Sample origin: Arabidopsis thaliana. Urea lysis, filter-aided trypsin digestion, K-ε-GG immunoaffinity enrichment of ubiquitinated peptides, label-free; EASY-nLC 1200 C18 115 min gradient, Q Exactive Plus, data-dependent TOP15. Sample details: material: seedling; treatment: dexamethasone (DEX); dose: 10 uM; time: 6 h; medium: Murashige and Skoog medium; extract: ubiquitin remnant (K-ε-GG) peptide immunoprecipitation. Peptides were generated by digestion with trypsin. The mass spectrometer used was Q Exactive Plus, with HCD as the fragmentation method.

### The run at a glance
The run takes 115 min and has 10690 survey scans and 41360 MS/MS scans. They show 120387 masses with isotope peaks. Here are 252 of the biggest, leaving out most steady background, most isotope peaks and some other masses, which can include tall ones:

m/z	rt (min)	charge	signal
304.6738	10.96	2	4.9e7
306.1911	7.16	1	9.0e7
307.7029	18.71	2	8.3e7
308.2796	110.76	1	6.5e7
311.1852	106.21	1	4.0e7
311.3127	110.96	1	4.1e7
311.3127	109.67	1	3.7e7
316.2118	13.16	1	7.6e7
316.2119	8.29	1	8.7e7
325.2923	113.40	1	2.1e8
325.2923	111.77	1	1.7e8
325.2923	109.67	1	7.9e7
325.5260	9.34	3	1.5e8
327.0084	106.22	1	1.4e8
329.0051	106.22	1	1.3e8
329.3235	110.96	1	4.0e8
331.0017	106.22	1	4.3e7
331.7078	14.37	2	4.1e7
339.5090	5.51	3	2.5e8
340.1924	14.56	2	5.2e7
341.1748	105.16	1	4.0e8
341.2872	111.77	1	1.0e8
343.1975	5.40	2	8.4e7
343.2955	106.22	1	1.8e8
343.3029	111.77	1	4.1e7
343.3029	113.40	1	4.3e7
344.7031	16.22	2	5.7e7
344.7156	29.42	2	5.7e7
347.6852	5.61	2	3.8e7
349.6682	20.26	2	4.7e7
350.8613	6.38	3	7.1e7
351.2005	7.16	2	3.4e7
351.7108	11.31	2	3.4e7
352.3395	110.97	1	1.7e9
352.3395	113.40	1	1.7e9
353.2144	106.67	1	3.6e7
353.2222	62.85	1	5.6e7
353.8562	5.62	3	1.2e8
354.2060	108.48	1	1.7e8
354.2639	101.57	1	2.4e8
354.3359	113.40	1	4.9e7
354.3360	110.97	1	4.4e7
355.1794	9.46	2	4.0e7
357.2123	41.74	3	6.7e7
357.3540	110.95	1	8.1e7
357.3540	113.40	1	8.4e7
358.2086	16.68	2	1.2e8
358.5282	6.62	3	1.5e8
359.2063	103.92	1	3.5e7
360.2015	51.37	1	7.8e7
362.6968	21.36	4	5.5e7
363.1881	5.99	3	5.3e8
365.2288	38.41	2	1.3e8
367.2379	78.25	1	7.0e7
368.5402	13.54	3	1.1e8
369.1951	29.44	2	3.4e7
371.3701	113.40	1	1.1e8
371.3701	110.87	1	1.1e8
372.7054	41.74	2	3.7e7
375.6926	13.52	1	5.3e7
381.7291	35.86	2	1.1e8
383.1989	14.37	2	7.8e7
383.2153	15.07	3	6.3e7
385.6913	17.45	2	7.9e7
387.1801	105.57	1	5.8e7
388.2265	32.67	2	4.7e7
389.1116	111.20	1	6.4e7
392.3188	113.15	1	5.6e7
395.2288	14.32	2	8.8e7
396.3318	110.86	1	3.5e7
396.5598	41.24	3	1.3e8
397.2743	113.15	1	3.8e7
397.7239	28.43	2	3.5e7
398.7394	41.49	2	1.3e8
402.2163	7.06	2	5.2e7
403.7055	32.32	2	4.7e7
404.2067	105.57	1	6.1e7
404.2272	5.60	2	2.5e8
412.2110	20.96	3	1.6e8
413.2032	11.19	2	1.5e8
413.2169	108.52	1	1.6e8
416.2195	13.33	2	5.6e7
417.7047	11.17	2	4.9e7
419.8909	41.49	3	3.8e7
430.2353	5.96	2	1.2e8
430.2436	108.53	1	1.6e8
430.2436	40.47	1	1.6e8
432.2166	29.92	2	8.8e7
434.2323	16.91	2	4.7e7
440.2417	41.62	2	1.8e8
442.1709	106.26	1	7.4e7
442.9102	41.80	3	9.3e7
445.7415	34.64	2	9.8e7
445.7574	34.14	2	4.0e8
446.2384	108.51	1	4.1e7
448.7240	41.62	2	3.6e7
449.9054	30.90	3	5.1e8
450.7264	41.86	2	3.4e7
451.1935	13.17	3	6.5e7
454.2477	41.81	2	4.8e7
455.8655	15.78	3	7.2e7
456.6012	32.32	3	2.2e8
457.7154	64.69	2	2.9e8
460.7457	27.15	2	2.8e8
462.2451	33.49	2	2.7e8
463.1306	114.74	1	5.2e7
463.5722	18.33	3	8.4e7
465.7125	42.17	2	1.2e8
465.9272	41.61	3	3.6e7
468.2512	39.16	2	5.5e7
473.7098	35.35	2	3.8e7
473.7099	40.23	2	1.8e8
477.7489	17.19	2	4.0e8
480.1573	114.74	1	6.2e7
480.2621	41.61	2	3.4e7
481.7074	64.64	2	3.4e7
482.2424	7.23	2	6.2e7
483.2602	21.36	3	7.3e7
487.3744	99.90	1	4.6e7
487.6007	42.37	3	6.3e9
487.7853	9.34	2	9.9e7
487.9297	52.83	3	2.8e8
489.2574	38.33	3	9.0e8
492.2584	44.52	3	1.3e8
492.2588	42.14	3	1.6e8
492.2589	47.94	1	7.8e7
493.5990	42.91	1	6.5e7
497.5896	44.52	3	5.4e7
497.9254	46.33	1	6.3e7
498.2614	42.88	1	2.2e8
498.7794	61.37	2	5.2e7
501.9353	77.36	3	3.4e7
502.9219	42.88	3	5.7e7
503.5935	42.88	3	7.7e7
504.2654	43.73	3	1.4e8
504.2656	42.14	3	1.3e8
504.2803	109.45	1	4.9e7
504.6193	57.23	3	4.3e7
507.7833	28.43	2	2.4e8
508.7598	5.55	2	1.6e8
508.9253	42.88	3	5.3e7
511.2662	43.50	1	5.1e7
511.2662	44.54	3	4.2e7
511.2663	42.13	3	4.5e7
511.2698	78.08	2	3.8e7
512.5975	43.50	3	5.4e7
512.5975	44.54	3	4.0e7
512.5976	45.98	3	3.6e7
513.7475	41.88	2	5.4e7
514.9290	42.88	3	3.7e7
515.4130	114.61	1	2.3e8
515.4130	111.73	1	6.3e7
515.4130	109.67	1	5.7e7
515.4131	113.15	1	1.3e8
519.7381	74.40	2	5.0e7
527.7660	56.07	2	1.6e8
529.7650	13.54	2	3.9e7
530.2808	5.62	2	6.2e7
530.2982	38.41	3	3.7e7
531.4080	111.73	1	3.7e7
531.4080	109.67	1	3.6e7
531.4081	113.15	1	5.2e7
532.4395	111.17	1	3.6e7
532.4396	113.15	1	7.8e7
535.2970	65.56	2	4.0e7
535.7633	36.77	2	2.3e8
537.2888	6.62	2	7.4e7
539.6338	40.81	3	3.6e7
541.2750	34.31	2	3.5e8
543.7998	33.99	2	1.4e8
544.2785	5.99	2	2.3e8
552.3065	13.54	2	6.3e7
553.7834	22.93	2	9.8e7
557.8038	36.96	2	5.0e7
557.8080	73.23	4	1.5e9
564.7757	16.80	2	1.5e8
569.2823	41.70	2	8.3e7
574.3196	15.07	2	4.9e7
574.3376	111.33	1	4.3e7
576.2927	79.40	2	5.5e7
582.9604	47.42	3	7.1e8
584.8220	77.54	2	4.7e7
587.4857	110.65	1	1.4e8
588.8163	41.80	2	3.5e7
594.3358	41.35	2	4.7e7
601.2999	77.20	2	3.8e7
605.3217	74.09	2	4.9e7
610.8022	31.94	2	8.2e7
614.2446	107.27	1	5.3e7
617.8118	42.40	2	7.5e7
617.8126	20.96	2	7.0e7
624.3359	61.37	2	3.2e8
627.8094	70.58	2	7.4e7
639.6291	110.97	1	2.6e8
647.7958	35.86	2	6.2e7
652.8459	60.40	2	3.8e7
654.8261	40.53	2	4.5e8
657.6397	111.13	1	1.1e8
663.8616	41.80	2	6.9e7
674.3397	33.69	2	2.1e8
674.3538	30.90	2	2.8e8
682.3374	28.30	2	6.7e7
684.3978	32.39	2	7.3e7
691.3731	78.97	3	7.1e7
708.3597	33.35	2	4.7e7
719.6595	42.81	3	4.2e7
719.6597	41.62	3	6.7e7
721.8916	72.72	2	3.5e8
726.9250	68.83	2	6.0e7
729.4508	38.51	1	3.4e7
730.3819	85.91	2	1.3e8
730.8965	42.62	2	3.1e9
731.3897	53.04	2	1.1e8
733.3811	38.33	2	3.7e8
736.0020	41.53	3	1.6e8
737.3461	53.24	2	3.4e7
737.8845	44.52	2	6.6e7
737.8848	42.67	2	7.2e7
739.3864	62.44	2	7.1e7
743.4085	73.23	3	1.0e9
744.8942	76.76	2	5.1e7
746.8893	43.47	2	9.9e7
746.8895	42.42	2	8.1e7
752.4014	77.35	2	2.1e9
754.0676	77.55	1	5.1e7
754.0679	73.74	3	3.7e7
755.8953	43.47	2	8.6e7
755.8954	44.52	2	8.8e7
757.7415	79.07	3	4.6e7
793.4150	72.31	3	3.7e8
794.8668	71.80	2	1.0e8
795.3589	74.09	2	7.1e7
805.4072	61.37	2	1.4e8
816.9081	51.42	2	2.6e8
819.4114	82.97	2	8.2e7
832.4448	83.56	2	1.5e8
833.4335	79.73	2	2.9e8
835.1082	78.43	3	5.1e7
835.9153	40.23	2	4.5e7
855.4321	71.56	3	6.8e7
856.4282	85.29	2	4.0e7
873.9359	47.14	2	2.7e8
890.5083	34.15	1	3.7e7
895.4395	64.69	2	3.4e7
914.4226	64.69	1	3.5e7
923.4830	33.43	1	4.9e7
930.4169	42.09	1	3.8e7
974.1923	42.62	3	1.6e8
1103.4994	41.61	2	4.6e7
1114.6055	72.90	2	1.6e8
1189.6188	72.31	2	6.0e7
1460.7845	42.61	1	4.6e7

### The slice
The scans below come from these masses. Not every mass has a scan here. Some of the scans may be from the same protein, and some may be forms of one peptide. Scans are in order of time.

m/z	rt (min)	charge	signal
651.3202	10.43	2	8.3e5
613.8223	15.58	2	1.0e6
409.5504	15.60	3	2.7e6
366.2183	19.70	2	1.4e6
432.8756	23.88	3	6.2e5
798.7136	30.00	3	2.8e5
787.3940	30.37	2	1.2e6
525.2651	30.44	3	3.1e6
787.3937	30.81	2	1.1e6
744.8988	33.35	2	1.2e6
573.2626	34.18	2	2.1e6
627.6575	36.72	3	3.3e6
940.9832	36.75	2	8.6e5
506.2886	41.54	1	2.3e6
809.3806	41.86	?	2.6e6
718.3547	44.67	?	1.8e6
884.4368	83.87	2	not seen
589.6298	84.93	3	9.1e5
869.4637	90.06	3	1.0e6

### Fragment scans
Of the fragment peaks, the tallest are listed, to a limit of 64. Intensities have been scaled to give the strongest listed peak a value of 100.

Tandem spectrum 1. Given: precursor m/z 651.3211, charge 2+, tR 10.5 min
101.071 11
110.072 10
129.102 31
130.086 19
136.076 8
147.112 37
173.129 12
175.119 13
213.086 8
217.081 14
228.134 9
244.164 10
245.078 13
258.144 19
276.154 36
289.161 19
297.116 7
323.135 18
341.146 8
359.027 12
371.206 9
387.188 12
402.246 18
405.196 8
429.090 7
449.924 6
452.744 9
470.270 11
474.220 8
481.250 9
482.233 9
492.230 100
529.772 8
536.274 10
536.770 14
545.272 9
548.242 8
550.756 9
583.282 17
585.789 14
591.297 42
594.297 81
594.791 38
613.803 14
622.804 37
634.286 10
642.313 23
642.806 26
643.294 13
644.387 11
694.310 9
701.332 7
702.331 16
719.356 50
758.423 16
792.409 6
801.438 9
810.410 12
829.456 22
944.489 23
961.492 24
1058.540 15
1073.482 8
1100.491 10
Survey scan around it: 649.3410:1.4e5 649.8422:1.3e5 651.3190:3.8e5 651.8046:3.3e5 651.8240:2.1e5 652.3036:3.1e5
Identified fragments:
  147.112 y1 +K
  276.154 y2 +E
  405.196 y3 +E
  492.230 y4 +S
  591.297 y5 +V
  719.356 y6 +Q
  961.492 y7 +K(+114.04)
  481.250 y7²⁺
  545.272 y8²⁺ +Q
  213.086 b2 +(-17.03)-QT
  341.146 b3 +Q
  583.282 b4 +K(+114.04)
  810.410 b6 +QV
  129.102 y1-H2O
  130.086 y1-NH3
  258.144 y2-H2O
  387.188 y3-H2O
  474.220 y4-H2O
  702.331 y6-NH3
  536.274 y8-H2O²⁺
  536.770 y8-NH3²⁺
  323.135 b3-H2O
  694.310 b5-NH3
  642.313 prec-H2O²⁺
  642.806 prec-NH3²⁺
  217.081 int SE
  228.134 int QV
  371.206 int QK(+114.04)
  470.270 int K(+114.04)QV
  101.071 imm. Q
Candidate: (-17.03)-QTQK(+114.04)QVSEEK, 0.99
Source protein: YTH domain-containing protein ECT2 (ECT2, Q9LJE5)

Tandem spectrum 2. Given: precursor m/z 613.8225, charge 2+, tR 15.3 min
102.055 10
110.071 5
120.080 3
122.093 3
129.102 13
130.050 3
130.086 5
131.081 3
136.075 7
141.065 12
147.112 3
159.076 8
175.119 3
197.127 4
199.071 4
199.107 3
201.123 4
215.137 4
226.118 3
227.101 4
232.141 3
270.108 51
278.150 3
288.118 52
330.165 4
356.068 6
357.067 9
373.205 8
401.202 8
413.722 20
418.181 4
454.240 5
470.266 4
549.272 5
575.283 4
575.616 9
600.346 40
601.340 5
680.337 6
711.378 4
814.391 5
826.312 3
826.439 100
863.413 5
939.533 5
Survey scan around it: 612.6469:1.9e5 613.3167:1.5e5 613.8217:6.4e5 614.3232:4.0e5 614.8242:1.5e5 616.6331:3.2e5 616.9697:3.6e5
Identified fragments:
  147.112 y1 +K
  600.346 y4 +PNK(+114.04)
  826.439 y6 +PE
  413.722 y6²⁺
  939.533 y7 +I
  470.266 y7²⁺
  159.076 b2 +AS
  288.118 b3 +E
  401.202 b4 +I
  129.102 y1-H2O
  130.086 y1-NH3
  711.378 y5-H2O
  141.065 b2-H2O
  270.108 b3-H2O
  131.081 a2
  373.205 a4
  199.107 int PE-CO
  227.101 int PE
  330.165 int SEI
  454.240 int PNK(+114.04)
  680.337 int PEPNK(+114.04)
  102.055 imm. E
Candidate: ASEIPEPNK(+114.04)K, 0.99
Source protein: YTH domain-containing protein ECT2 (ECT2, Q9LJE5)

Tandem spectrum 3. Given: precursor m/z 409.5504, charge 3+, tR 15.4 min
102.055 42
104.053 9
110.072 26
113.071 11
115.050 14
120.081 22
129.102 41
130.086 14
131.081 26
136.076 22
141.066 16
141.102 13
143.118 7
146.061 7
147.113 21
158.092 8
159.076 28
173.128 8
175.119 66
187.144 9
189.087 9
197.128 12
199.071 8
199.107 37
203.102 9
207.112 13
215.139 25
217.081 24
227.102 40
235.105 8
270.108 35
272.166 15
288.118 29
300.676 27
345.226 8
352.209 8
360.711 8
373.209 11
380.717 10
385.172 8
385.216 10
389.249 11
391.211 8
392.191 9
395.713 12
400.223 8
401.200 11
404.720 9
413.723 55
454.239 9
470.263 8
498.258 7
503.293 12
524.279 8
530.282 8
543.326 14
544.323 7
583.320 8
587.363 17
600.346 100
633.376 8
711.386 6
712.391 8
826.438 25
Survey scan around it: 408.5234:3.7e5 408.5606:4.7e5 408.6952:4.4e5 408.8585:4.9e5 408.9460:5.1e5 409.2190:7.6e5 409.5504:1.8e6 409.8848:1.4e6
Same neutral mass as scan 2, in a different charge state and at about the same time. Recurring here: that scan's b2, b3, b4, y1, y4, y6, y6²⁺ and y7²⁺.
Identified fragments:
  147.113 y1 +K
  389.249 y2 +K(+114.04)
  503.293 y3 +N
  600.346 y4 +P
  300.676 y4²⁺
  826.438 y6 +PE
  413.723 y6²⁺
  470.263 y7²⁺ +I
  159.076 b2 +AS
  288.118 b3 +E
  401.200 b4 +I
  498.258 b5 +P
  129.102 y1-H2O
  130.086 y1-NH3
  583.320 y4-NH3
  404.720 y6-H2O²⁺
  141.066 b2-H2O
  270.108 b3-H2O
  131.081 a2
  373.209 a4
  454.239 int PNK(+114.04)
  102.055 imm. E
Candidate: ASEIPEPNK(+114.04)K, 0.99
Source protein: YTH domain-containing protein ECT2 (ECT2, Q9LJE5)

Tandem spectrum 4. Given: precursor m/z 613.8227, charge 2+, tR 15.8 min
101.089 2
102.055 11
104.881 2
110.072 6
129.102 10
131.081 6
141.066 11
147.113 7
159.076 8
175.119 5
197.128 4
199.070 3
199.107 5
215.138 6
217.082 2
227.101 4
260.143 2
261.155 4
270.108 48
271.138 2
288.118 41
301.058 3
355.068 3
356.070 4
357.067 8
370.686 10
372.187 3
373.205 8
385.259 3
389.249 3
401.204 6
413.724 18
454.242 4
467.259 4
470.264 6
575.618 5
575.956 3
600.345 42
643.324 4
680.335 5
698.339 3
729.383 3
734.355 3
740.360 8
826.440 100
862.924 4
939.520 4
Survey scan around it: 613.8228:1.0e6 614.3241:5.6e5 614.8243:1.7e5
The same precursor as scan 2. Shared peaks include scan 2's b3, b4, y1, y4, y6, y6²⁺, y7 and y7²⁺.
Identified fragments:
  147.113 y1 +K
  389.249 y2 +K(+114.04)
  600.345 y4 +PN
  729.383 y5 +E
  826.440 y6 +P
  413.724 y6²⁺
  939.520 y7 +I
  470.264 y7²⁺
  159.076 b2 +AS
  288.118 b3 +E
  401.204 b4 +I
  129.102 y1-H2O
  141.066 b2-H2O
  270.108 b3-H2O
  131.081 a2
  373.205 a4
  199.070 int SE-H2O
  199.107 int PE-CO
  217.082 int SE
  227.101 int PE
  454.242 int PNK(+114.04)
  680.335 int PEPNK(+114.04)
  102.055 imm. E
Candidate: ASEIPEPNK(+114.04)K, 0.95
Source protein: YTH domain-containing protein ECT2 (ECT2, Q9LJE5)

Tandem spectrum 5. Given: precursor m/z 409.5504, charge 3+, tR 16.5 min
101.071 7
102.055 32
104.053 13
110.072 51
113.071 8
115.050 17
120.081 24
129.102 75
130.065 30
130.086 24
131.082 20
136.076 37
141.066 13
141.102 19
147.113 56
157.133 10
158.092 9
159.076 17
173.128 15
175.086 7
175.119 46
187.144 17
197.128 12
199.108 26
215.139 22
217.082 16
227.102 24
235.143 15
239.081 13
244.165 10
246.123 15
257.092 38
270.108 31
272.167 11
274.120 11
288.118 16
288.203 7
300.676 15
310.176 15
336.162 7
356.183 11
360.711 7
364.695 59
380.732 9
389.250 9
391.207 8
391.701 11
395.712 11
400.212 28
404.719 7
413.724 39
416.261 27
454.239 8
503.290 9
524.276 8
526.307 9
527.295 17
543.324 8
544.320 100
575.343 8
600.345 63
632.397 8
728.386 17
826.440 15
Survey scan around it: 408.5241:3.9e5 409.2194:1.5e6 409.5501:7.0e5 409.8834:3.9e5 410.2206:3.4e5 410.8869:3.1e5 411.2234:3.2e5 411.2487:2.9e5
The same precursor as scan 3. Shared peaks include scan 3's b3, y1, y2, y3, y4, y4²⁺, y6 and y6²⁺.
Identified fragments:
  147.113 y1 +K
  389.250 y2 +K(+114.04)
  503.290 y3 +N
  600.345 y4 +P
  300.676 y4²⁺
  826.440 y6 +PE
  413.724 y6²⁺
  159.076 b2 +AS
  288.118 b3 +E
  129.102 y1-H2O
  130.086 y1-NH3
  404.719 y6-H2O²⁺
  141.066 b2-H2O
  270.108 b3-H2O
  131.082 a2
  454.239 int PNK(+114.04)
  102.055 imm. E
Candidate: ASEIPEPNK(+114.04)K, 0.99
Source protein: YTH domain-containing protein ECT2 (ECT2, Q9LJE5)

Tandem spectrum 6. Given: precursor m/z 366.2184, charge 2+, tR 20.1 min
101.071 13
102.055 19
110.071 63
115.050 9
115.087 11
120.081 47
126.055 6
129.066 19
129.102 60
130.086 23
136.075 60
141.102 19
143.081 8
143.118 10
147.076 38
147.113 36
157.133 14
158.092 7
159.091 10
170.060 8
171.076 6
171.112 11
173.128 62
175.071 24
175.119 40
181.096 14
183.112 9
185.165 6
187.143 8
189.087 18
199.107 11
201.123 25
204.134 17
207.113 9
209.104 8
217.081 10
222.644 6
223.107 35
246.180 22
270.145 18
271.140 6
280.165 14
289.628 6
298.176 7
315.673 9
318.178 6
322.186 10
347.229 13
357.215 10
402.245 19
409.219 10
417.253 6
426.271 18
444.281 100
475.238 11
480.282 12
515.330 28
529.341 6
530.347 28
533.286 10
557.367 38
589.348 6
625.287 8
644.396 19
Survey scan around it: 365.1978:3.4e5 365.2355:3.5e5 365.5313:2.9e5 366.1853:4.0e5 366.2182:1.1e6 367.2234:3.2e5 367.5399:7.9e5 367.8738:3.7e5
Identified fragments:
  147.113 y1 +K
  246.180 y2 +V
  347.229 y3 +T
  444.281 y4 +P
  222.644 y4²⁺
  557.367 y5 +L
  644.396 y6 +S
  175.071 b2 +SS
  129.102 y1-H2O
  130.086 y1-NH3
  426.271 y4-H2O
  270.145 b3-H2O
  147.076 a2
  357.215 prec-H2O²⁺
  280.165 int SLP-H2O
  298.176 int SLP
Candidate: SSLPTVK, 0.95
Source protein: Biotin carboxyl carrier protein of acetyl-CoA carboxylase 1, chloroplastic (BCCP1, Q42533)

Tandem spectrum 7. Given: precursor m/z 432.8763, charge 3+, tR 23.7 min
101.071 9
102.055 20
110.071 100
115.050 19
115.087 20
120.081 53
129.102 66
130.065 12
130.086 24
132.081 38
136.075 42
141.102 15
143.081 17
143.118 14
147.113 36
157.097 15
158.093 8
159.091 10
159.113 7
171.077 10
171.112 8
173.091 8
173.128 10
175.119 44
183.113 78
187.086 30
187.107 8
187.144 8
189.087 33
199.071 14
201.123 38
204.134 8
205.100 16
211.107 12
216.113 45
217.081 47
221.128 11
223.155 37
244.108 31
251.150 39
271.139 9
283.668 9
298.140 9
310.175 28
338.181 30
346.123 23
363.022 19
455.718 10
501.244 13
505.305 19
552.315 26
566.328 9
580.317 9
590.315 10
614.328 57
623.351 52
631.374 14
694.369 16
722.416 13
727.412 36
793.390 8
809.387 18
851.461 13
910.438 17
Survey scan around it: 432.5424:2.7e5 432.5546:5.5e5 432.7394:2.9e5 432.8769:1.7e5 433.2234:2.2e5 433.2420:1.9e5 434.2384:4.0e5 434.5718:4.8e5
Identified fragments:
  175.119 y1 +R
  338.181 y2 +Y
  580.317 y3 +K(+114.04)
  694.369 y4 +N
  809.387 y5 +D
  910.438 y6 +T
  455.718 y6²⁺
  244.108 b2 +GW
  158.093 y1-NH3
  216.113 a2
  136.075 imm. Y
  159.091 imm. W
Candidate: GWAATDNK(+114.04)YR with an M+1 precursor, 0.95
Source protein: YTH domain-containing protein ECT2 (ECT2, Q9LJE5)

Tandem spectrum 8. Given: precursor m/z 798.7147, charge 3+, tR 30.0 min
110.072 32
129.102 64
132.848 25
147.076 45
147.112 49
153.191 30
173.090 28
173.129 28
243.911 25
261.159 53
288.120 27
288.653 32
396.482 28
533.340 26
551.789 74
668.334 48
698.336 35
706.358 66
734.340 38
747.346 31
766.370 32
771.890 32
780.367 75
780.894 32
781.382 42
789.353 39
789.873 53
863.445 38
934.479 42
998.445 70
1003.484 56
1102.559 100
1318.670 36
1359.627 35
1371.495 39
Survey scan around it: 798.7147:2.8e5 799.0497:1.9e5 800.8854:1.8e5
Identified fragments:
  147.112 y1 +K
  863.445 y8
  934.479 y9 +A
  1102.559 y11 +PA
  551.789 y11²⁺
  780.894 y14²⁺ +K(+114.04)ES
  1003.484 y19²⁺
  288.120 b3 +ESA
  129.102 y1-H2O
  747.346 y7-NH3
  771.890 y14-H2O²⁺
Candidate: ESATAESASK(+114.04)ESPAAVQTSSDVK, 0.90
Source protein: YTH domain-containing protein ECT2 (ECT2, Q9LJE5)

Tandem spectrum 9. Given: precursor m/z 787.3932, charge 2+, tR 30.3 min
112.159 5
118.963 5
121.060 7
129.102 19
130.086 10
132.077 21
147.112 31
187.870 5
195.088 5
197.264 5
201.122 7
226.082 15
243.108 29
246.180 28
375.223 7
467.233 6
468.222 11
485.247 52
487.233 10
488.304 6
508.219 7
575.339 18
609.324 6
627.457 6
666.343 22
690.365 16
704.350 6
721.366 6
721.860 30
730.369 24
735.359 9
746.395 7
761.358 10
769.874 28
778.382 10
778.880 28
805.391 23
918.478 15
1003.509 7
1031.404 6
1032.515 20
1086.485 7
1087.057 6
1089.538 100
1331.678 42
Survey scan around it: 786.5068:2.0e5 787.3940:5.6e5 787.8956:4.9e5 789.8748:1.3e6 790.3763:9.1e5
Identified fragments:
  147.112 y1 +K
  246.180 y2 +V
  375.223 y3 +E
  488.304 y4 +L
  575.339 y5 +S
  690.365 y6 +D
  805.391 y7 +D
  918.478 y8 +L
  1032.515 y9 +N
  1089.538 y10 +G
  1331.678 y11 +K(+114.04)
  666.343 y11²⁺
  730.369 y12²⁺ +Q
  243.108 b2 +NQ
  485.247 b3 +K(+114.04)
  1086.485 b9
  129.102 y1-H2O
  130.086 y1-NH3
  721.366 y12-H2O²⁺
  721.860 y12-NH3²⁺
  226.082 b2-NH3
  467.233 b3-H2O
  468.222 b3-NH3
  778.382 prec-H2O²⁺
  778.880 prec-NH3²⁺
  201.122 int SL
Candidate: NQK(+114.04)GNLDDSLEVK, 0.99
Source protein: YTH domain-containing protein ECT2 (ECT2, Q9LJE5)

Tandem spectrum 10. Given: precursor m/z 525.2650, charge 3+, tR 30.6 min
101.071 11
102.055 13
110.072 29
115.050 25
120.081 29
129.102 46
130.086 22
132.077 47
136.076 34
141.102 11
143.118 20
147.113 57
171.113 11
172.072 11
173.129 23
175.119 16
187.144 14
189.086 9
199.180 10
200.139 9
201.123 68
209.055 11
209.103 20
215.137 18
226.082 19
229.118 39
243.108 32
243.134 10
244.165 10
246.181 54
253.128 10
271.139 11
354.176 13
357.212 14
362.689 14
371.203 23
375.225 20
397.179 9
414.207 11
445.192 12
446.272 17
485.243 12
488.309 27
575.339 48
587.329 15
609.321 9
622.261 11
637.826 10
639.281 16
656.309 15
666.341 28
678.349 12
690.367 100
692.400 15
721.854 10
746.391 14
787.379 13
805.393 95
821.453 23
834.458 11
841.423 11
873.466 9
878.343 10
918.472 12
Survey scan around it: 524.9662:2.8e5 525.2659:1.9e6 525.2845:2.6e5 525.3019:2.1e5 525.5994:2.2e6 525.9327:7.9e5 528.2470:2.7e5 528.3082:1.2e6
Same neutral mass as scan 9, at another charge and at about the same time. The peaks in common include scan 9's y2, y3, y4, y5, y6, y7, y8 and y11²⁺.
Identified fragments:
  147.113 y1 +K
  246.181 y2 +V
  375.225 y3 +E
  488.309 y4 +L
  575.339 y5 +S
  690.367 y6 +D
  805.393 y7 +D
  918.472 y8 +L
  666.341 y11²⁺ +K(+114.04)GN
  243.108 b2 +NQ
  485.243 b3 +K(+114.04)
  656.309 b5 +GN
  129.102 y1-H2O
  130.086 y1-NH3
  357.212 y3-H2O
  787.379 y7-H2O
  721.854 y12-NH3²⁺
  226.082 b2-NH3
  639.281 b5-NH3
  172.072 int GN
  173.129 int SL-CO
  201.123 int SL
  215.137 int LE-CO
  229.118 int LD
  243.134 int LE
  371.203 int QK(+114.04)
  414.207 int K(+114.04)GN
  445.192 int DSLE
  101.071 imm. Q
  102.055 imm. E
Candidate: NQK(+114.04)GNLDDSLEVK, 0.99
Source protein: YTH domain-containing protein ECT2 (ECT2, Q9LJE5)

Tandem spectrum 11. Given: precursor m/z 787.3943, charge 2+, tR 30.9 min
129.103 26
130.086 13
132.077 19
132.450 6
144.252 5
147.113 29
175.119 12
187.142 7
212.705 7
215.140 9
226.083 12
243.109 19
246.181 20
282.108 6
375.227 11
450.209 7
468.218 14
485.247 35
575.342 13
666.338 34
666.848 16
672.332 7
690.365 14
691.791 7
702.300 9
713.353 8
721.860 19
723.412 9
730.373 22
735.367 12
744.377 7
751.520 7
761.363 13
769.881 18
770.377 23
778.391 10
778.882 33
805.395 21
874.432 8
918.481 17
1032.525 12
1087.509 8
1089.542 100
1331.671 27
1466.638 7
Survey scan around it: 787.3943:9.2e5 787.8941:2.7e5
Same neutral mass as scan 10, at another charge and at about the same time. Recurring here: that scan's y1, y2, y3, y5, y6, y7, y8 and y11²⁺.
Identified fragments:
  147.113 y1 +K
  246.181 y2 +V
  375.227 y3 +E
  575.342 y5 +SL
  690.365 y6 +D
  805.395 y7 +D
  918.481 y8 +L
  1032.525 y9 +N
  1089.542 y10 +G
  1331.671 y11 +K(+114.04)
  666.338 y11²⁺
  730.373 y12²⁺ +Q
  243.109 b2 +NQ
  485.247 b3 +K(+114.04)
  129.103 y1-H2O
  130.086 y1-NH3
  721.860 y12-NH3²⁺
  226.083 b2-NH3
  468.218 b3-NH3
  778.391 prec-H2O²⁺
  778.882 prec-NH3²⁺
Candidate: NQK(+114.04)GNLDDSLEVK, 0.99
Source protein: YTH domain-containing protein ECT2 (ECT2, Q9LJE5)

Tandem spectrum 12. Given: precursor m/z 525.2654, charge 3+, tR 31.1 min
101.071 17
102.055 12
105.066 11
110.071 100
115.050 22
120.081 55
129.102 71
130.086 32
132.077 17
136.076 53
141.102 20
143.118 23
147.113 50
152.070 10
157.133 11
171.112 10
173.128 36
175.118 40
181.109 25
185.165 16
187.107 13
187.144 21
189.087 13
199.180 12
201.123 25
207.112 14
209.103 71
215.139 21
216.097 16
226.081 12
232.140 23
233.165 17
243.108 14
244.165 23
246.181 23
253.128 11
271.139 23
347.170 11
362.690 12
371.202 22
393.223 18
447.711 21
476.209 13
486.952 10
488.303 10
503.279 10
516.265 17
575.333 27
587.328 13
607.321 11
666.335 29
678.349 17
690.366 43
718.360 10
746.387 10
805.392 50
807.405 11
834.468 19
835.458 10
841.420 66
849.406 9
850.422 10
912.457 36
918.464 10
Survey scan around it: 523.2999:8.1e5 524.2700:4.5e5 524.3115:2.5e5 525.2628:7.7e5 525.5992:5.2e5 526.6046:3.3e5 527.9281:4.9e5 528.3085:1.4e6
The same neutral mass as scan 11, at another charge and at about the same time. Recurring here: that scan's b2, y1, y2, y5, y6, y7, y8 and y11²⁺.
Identified fragments:
  147.113 y1 +K
  246.181 y2 +V
  488.303 y4 +LE
  575.333 y5 +S
  690.366 y6 +D
  805.392 y7 +D
  918.464 y8 +L
  666.335 y11²⁺ +K(+114.04)GN
  243.108 b2 +NQ
  129.102 y1-H2O
  130.086 y1-NH3
  226.081 b2-NH3
  101.071 imm. Q
  102.055 imm. E
Candidate: NQK(+114.04)GNLDDSLEVK, 0.99
Source protein: YTH domain-containing protein ECT2 (ECT2, Q9LJE5)

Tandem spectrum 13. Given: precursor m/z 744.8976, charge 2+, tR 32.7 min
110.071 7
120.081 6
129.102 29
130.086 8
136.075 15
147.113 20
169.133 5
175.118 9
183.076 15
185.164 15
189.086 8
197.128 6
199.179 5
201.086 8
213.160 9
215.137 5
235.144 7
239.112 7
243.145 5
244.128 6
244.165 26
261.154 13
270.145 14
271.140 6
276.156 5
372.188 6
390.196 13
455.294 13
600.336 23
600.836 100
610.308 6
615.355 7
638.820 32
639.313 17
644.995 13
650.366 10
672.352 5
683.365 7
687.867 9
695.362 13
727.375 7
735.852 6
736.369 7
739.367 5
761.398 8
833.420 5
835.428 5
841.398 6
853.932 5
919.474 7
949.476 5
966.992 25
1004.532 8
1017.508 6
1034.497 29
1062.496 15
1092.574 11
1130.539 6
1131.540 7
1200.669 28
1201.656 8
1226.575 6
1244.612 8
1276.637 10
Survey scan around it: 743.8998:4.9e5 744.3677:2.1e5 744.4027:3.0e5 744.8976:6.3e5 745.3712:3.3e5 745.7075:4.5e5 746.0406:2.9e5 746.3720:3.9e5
Identified fragments:
  147.113 y1 +K
  261.154 y2 +N
  390.196 y3 +E
  919.474 y8
  1034.497 y9 +D
  1276.637 y10 +K(+114.04)
  638.820 y10²⁺
  695.362 y11²⁺ +L
  213.160 b2 +VL
  455.294 b3 +K(+114.04)
  129.102 y1-H2O
  130.086 y1-NH3
  243.145 y2-H2O
  244.128 y2-NH3
  372.188 y3-H2O
  672.352 y6-NH3
  185.164 a2
Candidate: VLK(+114.04)DETSLVENK, 0.99
Source protein: Ubiquitin receptor RAD23 (RAD23B, F4IF83)

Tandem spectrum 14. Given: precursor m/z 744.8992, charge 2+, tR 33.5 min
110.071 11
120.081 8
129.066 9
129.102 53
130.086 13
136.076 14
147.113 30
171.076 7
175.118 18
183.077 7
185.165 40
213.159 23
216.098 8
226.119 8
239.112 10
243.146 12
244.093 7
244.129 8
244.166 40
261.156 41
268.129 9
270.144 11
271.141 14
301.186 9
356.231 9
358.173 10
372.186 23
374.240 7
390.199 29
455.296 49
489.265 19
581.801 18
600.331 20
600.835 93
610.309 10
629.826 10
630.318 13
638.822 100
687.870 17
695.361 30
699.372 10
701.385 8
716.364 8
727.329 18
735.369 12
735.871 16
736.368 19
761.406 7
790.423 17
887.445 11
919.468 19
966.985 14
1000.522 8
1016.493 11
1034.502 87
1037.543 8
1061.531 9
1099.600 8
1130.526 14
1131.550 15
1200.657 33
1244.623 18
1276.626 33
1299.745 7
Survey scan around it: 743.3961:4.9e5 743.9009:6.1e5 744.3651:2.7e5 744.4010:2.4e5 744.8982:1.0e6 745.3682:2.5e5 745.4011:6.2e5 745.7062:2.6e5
Same precursor as scan 13. The peaks in common include scan 13's y1, y2, y3, y8, y9, y10, y10²⁺ and y11²⁺.
Identified fragments:
  147.113 y1 +K
  261.156 y2 +N
  390.199 y3 +E
  489.265 y4 +V
  790.423 y7 +TSL
  919.468 y8 +E
  1034.502 y9 +D
  1276.626 y10 +K(+114.04)
  638.822 y10²⁺
  695.361 y11²⁺ +L
  213.159 b2 +VL
  455.296 b3 +K(+114.04)
  699.372 b5 +DE
  887.445 b7 +TS
  1000.522 b8 +L
  1099.600 b9 +V
  129.102 y1-H2O
  130.086 y1-NH3
  243.146 y2-H2O
  244.129 y2-NH3
  372.186 y3-H2O
  1016.493 y9-H2O
  629.826 y10-H2O²⁺
  630.318 y10-NH3²⁺
  185.165 a2
  216.098 int EN-CO
  244.093 int EN
  356.231 int LK(+114.04)
  358.173 int K(+114.04)D
Candidate: VLK(+114.04)DETSLVENK, 0.99
Source protein: Ubiquitin receptor RAD23 (RAD23B, F4IF83)

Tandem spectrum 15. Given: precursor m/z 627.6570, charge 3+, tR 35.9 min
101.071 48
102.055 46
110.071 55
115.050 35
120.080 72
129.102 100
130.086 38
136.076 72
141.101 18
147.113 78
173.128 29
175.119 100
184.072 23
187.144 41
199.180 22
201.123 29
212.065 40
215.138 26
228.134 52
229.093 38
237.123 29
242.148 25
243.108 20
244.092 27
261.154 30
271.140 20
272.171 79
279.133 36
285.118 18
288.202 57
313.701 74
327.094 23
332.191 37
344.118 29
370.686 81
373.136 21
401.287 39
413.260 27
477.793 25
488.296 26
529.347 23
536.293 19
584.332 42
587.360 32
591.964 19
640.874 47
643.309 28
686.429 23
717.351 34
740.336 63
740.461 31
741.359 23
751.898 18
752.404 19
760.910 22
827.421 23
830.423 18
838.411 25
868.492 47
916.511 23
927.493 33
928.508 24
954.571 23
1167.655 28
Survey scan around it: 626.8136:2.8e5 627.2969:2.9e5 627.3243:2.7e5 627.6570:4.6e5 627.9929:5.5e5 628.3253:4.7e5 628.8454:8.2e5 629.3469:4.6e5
Identified fragments:
  175.119 y1 +R
  288.202 y2 +L
  401.287 y3 +L
  529.347 y4 +Q
  313.701 y5²⁺ +P
  868.492 y7 +QN
  1167.655 y9 +GK(+114.04)
  584.332 y9²⁺
  640.874 y10²⁺ +L
  229.093 b2 +NN
  344.118 b3 +D
  760.910 y12-NH3²⁺
  212.065 b2-NH3
  327.094 b3-NH3
  373.136 int DQE
  101.071 imm. Q
  102.055 imm. E
Candidate: NNDQELGK(+114.04)QNPQLLR, 0.99
Source protein: Ubiquitin receptor RAD23 (RAD23B, F4IF83)

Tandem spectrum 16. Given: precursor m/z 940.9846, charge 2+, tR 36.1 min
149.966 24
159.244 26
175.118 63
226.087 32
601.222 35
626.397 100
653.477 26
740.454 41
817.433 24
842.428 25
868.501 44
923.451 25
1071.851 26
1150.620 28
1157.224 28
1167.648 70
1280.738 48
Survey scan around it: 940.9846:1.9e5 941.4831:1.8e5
The same neutral mass as scan 15, in a different charge state and at about the same time. Recurring here: that scan's y1, y7 and y9.
Identified fragments:
  175.118 y1 +R
  626.397 y5
  740.454 y6 +N
  868.501 y7 +Q
  1167.648 y9 +GK(+114.04)
  1280.738 y10 +L
  601.222 b5
  1150.620 y9-NH3
Candidate: NNDQELGK(+114.04)QNPQLLR, 0.90
Source protein: Ubiquitin receptor RAD23 (RAD23B, F4IF83)

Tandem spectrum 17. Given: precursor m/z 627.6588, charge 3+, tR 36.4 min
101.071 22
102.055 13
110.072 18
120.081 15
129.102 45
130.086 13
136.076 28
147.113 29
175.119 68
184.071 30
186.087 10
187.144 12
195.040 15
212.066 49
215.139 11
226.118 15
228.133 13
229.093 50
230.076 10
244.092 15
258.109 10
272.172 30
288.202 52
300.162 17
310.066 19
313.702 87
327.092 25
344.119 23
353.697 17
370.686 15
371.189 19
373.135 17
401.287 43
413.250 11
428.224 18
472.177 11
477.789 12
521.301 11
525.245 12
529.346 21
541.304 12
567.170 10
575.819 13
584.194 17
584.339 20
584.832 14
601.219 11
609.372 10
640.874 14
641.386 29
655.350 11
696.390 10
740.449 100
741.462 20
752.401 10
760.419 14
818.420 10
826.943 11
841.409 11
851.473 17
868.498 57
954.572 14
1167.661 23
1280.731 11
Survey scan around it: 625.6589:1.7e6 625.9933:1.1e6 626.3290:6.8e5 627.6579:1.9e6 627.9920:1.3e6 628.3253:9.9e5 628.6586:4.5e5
The same neutral mass as scan 16, in a different charge state and at about the same time. Shared peaks include that scan's b5, y1, y7, y9 and y10.
Identified fragments:
  175.119 y1 +R
  288.202 y2 +L
  401.287 y3 +L
  529.346 y4 +Q
  313.702 y5²⁺ +P
  868.498 y7 +QN
  1167.661 y9 +GK(+114.04)
  584.339 y9²⁺
  1280.731 y10 +L
  640.874 y10²⁺
  826.943 y13²⁺ +DQE
  229.093 b2 +NN
  344.119 b3 +D
  472.177 b4 +Q
  601.219 b5 +E
  609.372 y5-NH3
  851.473 y7-NH3
  575.819 y9-NH3²⁺
  696.390 y11-H2O²⁺
  760.419 y12-H2O²⁺
  818.420 y13-NH3²⁺
  212.066 b2-NH3
  327.092 b3-NH3
  584.194 b5-NH3
  226.118 int PQ
  230.076 int ND
  244.092 int DQ
  258.109 int QE
  371.189 int QEL
  373.135 int DQE
  413.250 int LGK(+114.04)
  428.224 int GK(+114.04)Q
  541.304 int LGK(+114.04)Q
  101.071 imm. Q
  102.055 imm. E
Candidate: NNDQELGK(+114.04)QNPQLLR, 0.99
Source protein: Ubiquitin receptor RAD23 (RAD23B, F4IF83)

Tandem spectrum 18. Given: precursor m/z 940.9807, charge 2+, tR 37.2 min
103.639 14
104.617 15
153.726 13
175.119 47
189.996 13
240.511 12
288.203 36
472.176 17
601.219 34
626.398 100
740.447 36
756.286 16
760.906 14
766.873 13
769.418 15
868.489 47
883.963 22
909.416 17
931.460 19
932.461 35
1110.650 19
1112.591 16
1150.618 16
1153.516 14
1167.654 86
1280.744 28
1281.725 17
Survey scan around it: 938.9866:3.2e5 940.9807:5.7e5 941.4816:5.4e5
The same neutral mass as scan 15, in a different charge state. The peaks in common include that scan's y1, y2, y7 and y9.
Identified fragments:
  175.119 y1 +R
  288.203 y2 +L
  626.398 y5 +PQL
  740.447 y6 +N
  868.489 y7 +Q
  1110.650 y8 +K(+114.04)
  1167.654 y9 +G
  1280.744 y10 +L
  769.418 y12²⁺ +QE
  883.963 y14²⁺ +ND
  472.176 b4
  601.219 b5 +E
  1150.618 y9-NH3
  760.906 y12-NH3²⁺
  932.461 prec-NH3²⁺
Candidate: NNDQELGK(+114.04)QNPQLLR, 0.99
Source protein: Ubiquitin receptor RAD23 (RAD23B, F4IF83)

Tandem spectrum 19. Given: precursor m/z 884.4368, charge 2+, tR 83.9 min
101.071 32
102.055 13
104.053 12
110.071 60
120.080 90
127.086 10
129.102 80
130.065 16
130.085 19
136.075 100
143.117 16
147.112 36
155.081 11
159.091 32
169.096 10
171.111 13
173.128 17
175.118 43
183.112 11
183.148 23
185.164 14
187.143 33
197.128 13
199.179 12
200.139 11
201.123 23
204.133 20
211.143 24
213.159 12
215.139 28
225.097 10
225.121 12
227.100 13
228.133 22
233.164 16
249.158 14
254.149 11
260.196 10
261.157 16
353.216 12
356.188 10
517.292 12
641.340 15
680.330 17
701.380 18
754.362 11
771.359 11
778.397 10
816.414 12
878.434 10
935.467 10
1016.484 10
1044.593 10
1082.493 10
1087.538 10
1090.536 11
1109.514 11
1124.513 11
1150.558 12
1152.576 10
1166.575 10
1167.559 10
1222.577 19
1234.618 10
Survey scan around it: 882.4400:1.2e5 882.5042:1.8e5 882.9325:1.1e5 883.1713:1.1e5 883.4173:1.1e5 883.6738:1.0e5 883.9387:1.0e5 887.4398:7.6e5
Identified fragments:
  147.112 y1 +K
  204.133 y2 +G
  701.380 y7
  1222.577 y11
  680.330 y12²⁺ +H
  261.157 b2 +IF
  935.467 b7
  129.102 y1-H2O
  130.085 y1-NH3
  233.164 a2
  102.055 imm. E
  104.053 imm. M
  110.071 imm. H
  120.080 imm. F
  159.091 imm. W
Candidate: IFFHGWFMGPLTEGK with an M+1 precursor, 0.99
Source protein: Myrosinase 1 (TGG1, P37702)

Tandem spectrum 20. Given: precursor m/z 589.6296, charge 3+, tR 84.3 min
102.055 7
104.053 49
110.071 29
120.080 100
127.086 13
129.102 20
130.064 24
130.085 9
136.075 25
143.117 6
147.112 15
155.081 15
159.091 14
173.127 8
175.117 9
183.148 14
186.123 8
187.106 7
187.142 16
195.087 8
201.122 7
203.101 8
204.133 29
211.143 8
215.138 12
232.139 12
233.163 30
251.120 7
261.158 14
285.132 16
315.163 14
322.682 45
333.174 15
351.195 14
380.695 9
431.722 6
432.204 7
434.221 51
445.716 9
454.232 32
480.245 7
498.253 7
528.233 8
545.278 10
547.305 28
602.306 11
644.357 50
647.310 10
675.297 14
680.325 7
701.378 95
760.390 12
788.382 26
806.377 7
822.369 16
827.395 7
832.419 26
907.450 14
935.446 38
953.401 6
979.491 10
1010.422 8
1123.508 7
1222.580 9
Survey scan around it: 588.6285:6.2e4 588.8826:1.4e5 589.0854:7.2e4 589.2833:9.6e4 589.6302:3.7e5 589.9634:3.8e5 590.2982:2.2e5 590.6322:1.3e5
Identified fragments:
  147.112 y1 +K
  204.133 y2 +G
  333.174 y3 +E
  434.221 y4 +T
  547.305 y5 +L
  644.357 y6 +P
  322.682 y6²⁺
  701.378 y7 +G
  351.195 y7²⁺
  832.419 y8 +M
  979.491 y9 +F
  1222.580 y11 +GW
  680.325 y12²⁺ +H
  827.395 y14²⁺ +FF
  261.158 b2 +IF
  545.278 b4 +FH
  602.306 b5 +G
  788.382 b6 +W
  935.446 b7 +F
  1123.508 b9 +MG
  129.102 y1-H2O
  130.085 y1-NH3
  186.123 y2-H2O
  187.106 y2-NH3
  315.163 y3-H2O
  233.163 a2
  760.390 a6
  907.450 a7
  127.086 int GP-CO
  155.081 int GP
  183.148 int PL-CO
  187.142 int LT-CO
  195.087 int HG
  211.143 int PL
  215.138 int LT
  285.132 int FH
  498.253 int PLTEG
  528.233 int FHGW
  102.055 imm. E
  104.053 imm. M
  110.071 imm. H
  120.080 imm. F
  159.091 imm. W
Candidate: IFFHGWFMGPLTEGK, 0.99
Source protein: Myrosinase 1 (TGG1, P37702)

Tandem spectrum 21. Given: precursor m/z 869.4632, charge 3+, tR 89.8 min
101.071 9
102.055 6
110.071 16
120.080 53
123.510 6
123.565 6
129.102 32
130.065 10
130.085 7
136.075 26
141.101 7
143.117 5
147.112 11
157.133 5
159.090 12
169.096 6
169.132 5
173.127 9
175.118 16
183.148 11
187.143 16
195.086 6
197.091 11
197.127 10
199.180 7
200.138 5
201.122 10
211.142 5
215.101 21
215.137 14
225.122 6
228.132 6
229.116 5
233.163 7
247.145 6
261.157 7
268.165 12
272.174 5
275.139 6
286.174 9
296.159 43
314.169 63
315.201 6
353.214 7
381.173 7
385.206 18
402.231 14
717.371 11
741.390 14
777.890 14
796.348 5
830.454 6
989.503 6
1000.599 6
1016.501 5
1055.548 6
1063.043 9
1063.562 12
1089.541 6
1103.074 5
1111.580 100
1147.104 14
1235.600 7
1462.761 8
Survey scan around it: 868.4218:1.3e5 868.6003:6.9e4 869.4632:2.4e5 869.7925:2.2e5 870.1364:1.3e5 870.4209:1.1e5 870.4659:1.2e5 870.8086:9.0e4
Identified fragments:
  147.112 y1 +K
  315.201 y3 +PA
  402.231 y4 +S
  717.371 y7 +SLD
  830.454 y8 +L
  1063.043 y19²⁺
  1111.580 y20²⁺ +P
  1147.104 y21²⁺ +A
  215.101 b2 +(+42.01)-AT
  314.169 b3 +V
  385.206 b4 +A
  1103.074 b20²⁺
  129.102 y1-H2O
  130.085 y1-NH3
  200.138 y2-H2O
  201.122 y2-NH3
  197.091 b2-H2O
  296.159 b3-H2O
  286.174 a3
  141.101 int AP-CO
  169.096 int AP
  229.116 int DL
  268.165 int VAP
  381.173 int PPAD
  101.071 imm. Q
Candidate: (+42.01)-ATVAPPADQATDLLQK(+114.04)LSLDSPAK, 0.90
Source protein: YTH domain-containing protein ECT2 (ECT2, Q9LJE5)

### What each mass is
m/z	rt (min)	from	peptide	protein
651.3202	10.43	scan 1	(-17.03)-QTQK(+114.04)QVSEEK	ECT2
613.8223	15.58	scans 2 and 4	ASEIPEPNK(+114.04)K	ECT2
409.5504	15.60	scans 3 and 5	ASEIPEPNK(+114.04)K	ECT2
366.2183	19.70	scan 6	SSLPTVK	BCCP1
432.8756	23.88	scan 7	GWAATDNK(+114.04)YR with an M+1 precursor	ECT2
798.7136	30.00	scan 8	ESATAESASK(+114.04)ESPAAVQTSSDVK	ECT2
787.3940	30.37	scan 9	NQK(+114.04)GNLDDSLEVK	ECT2
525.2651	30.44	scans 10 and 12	NQK(+114.04)GNLDDSLEVK	ECT2
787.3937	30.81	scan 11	NQK(+114.04)GNLDDSLEVK	ECT2
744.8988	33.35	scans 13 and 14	VLK(+114.04)DETSLVENK	RAD23B
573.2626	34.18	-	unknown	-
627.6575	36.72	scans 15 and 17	NNDQELGK(+114.04)QNPQLLR	RAD23B
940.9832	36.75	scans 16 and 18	NNDQELGK(+114.04)QNPQLLR	RAD23B
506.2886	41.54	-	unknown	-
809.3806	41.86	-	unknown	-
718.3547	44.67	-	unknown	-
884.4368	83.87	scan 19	IFFHGWFMGPLTEGK with an M+1 precursor	TGG1
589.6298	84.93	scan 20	IFFHGWFMGPLTEGK	TGG1
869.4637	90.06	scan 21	(+42.01)-ATVAPPADQATDLLQK(+114.04)LSLDSPAK	ECT2

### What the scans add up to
- Scans 1, 2, 3, 4, 5, 7, 8, 9, 10, 11, 12 and 21: 6 peptides of YTH domain-containing protein ECT2 (ECT2, Q9LJE5). These scans cover residues 2-35, 350-359, 392-404, 609-618 and 625-647 of its 667 residues.
- Scans 13, 14, 15, 16, 17 and 18: 2 peptides of Ubiquitin receptor RAD23 (RAD23B, F4IF83). These scans cover residues 52-63 and 249-263 of its 351 residues.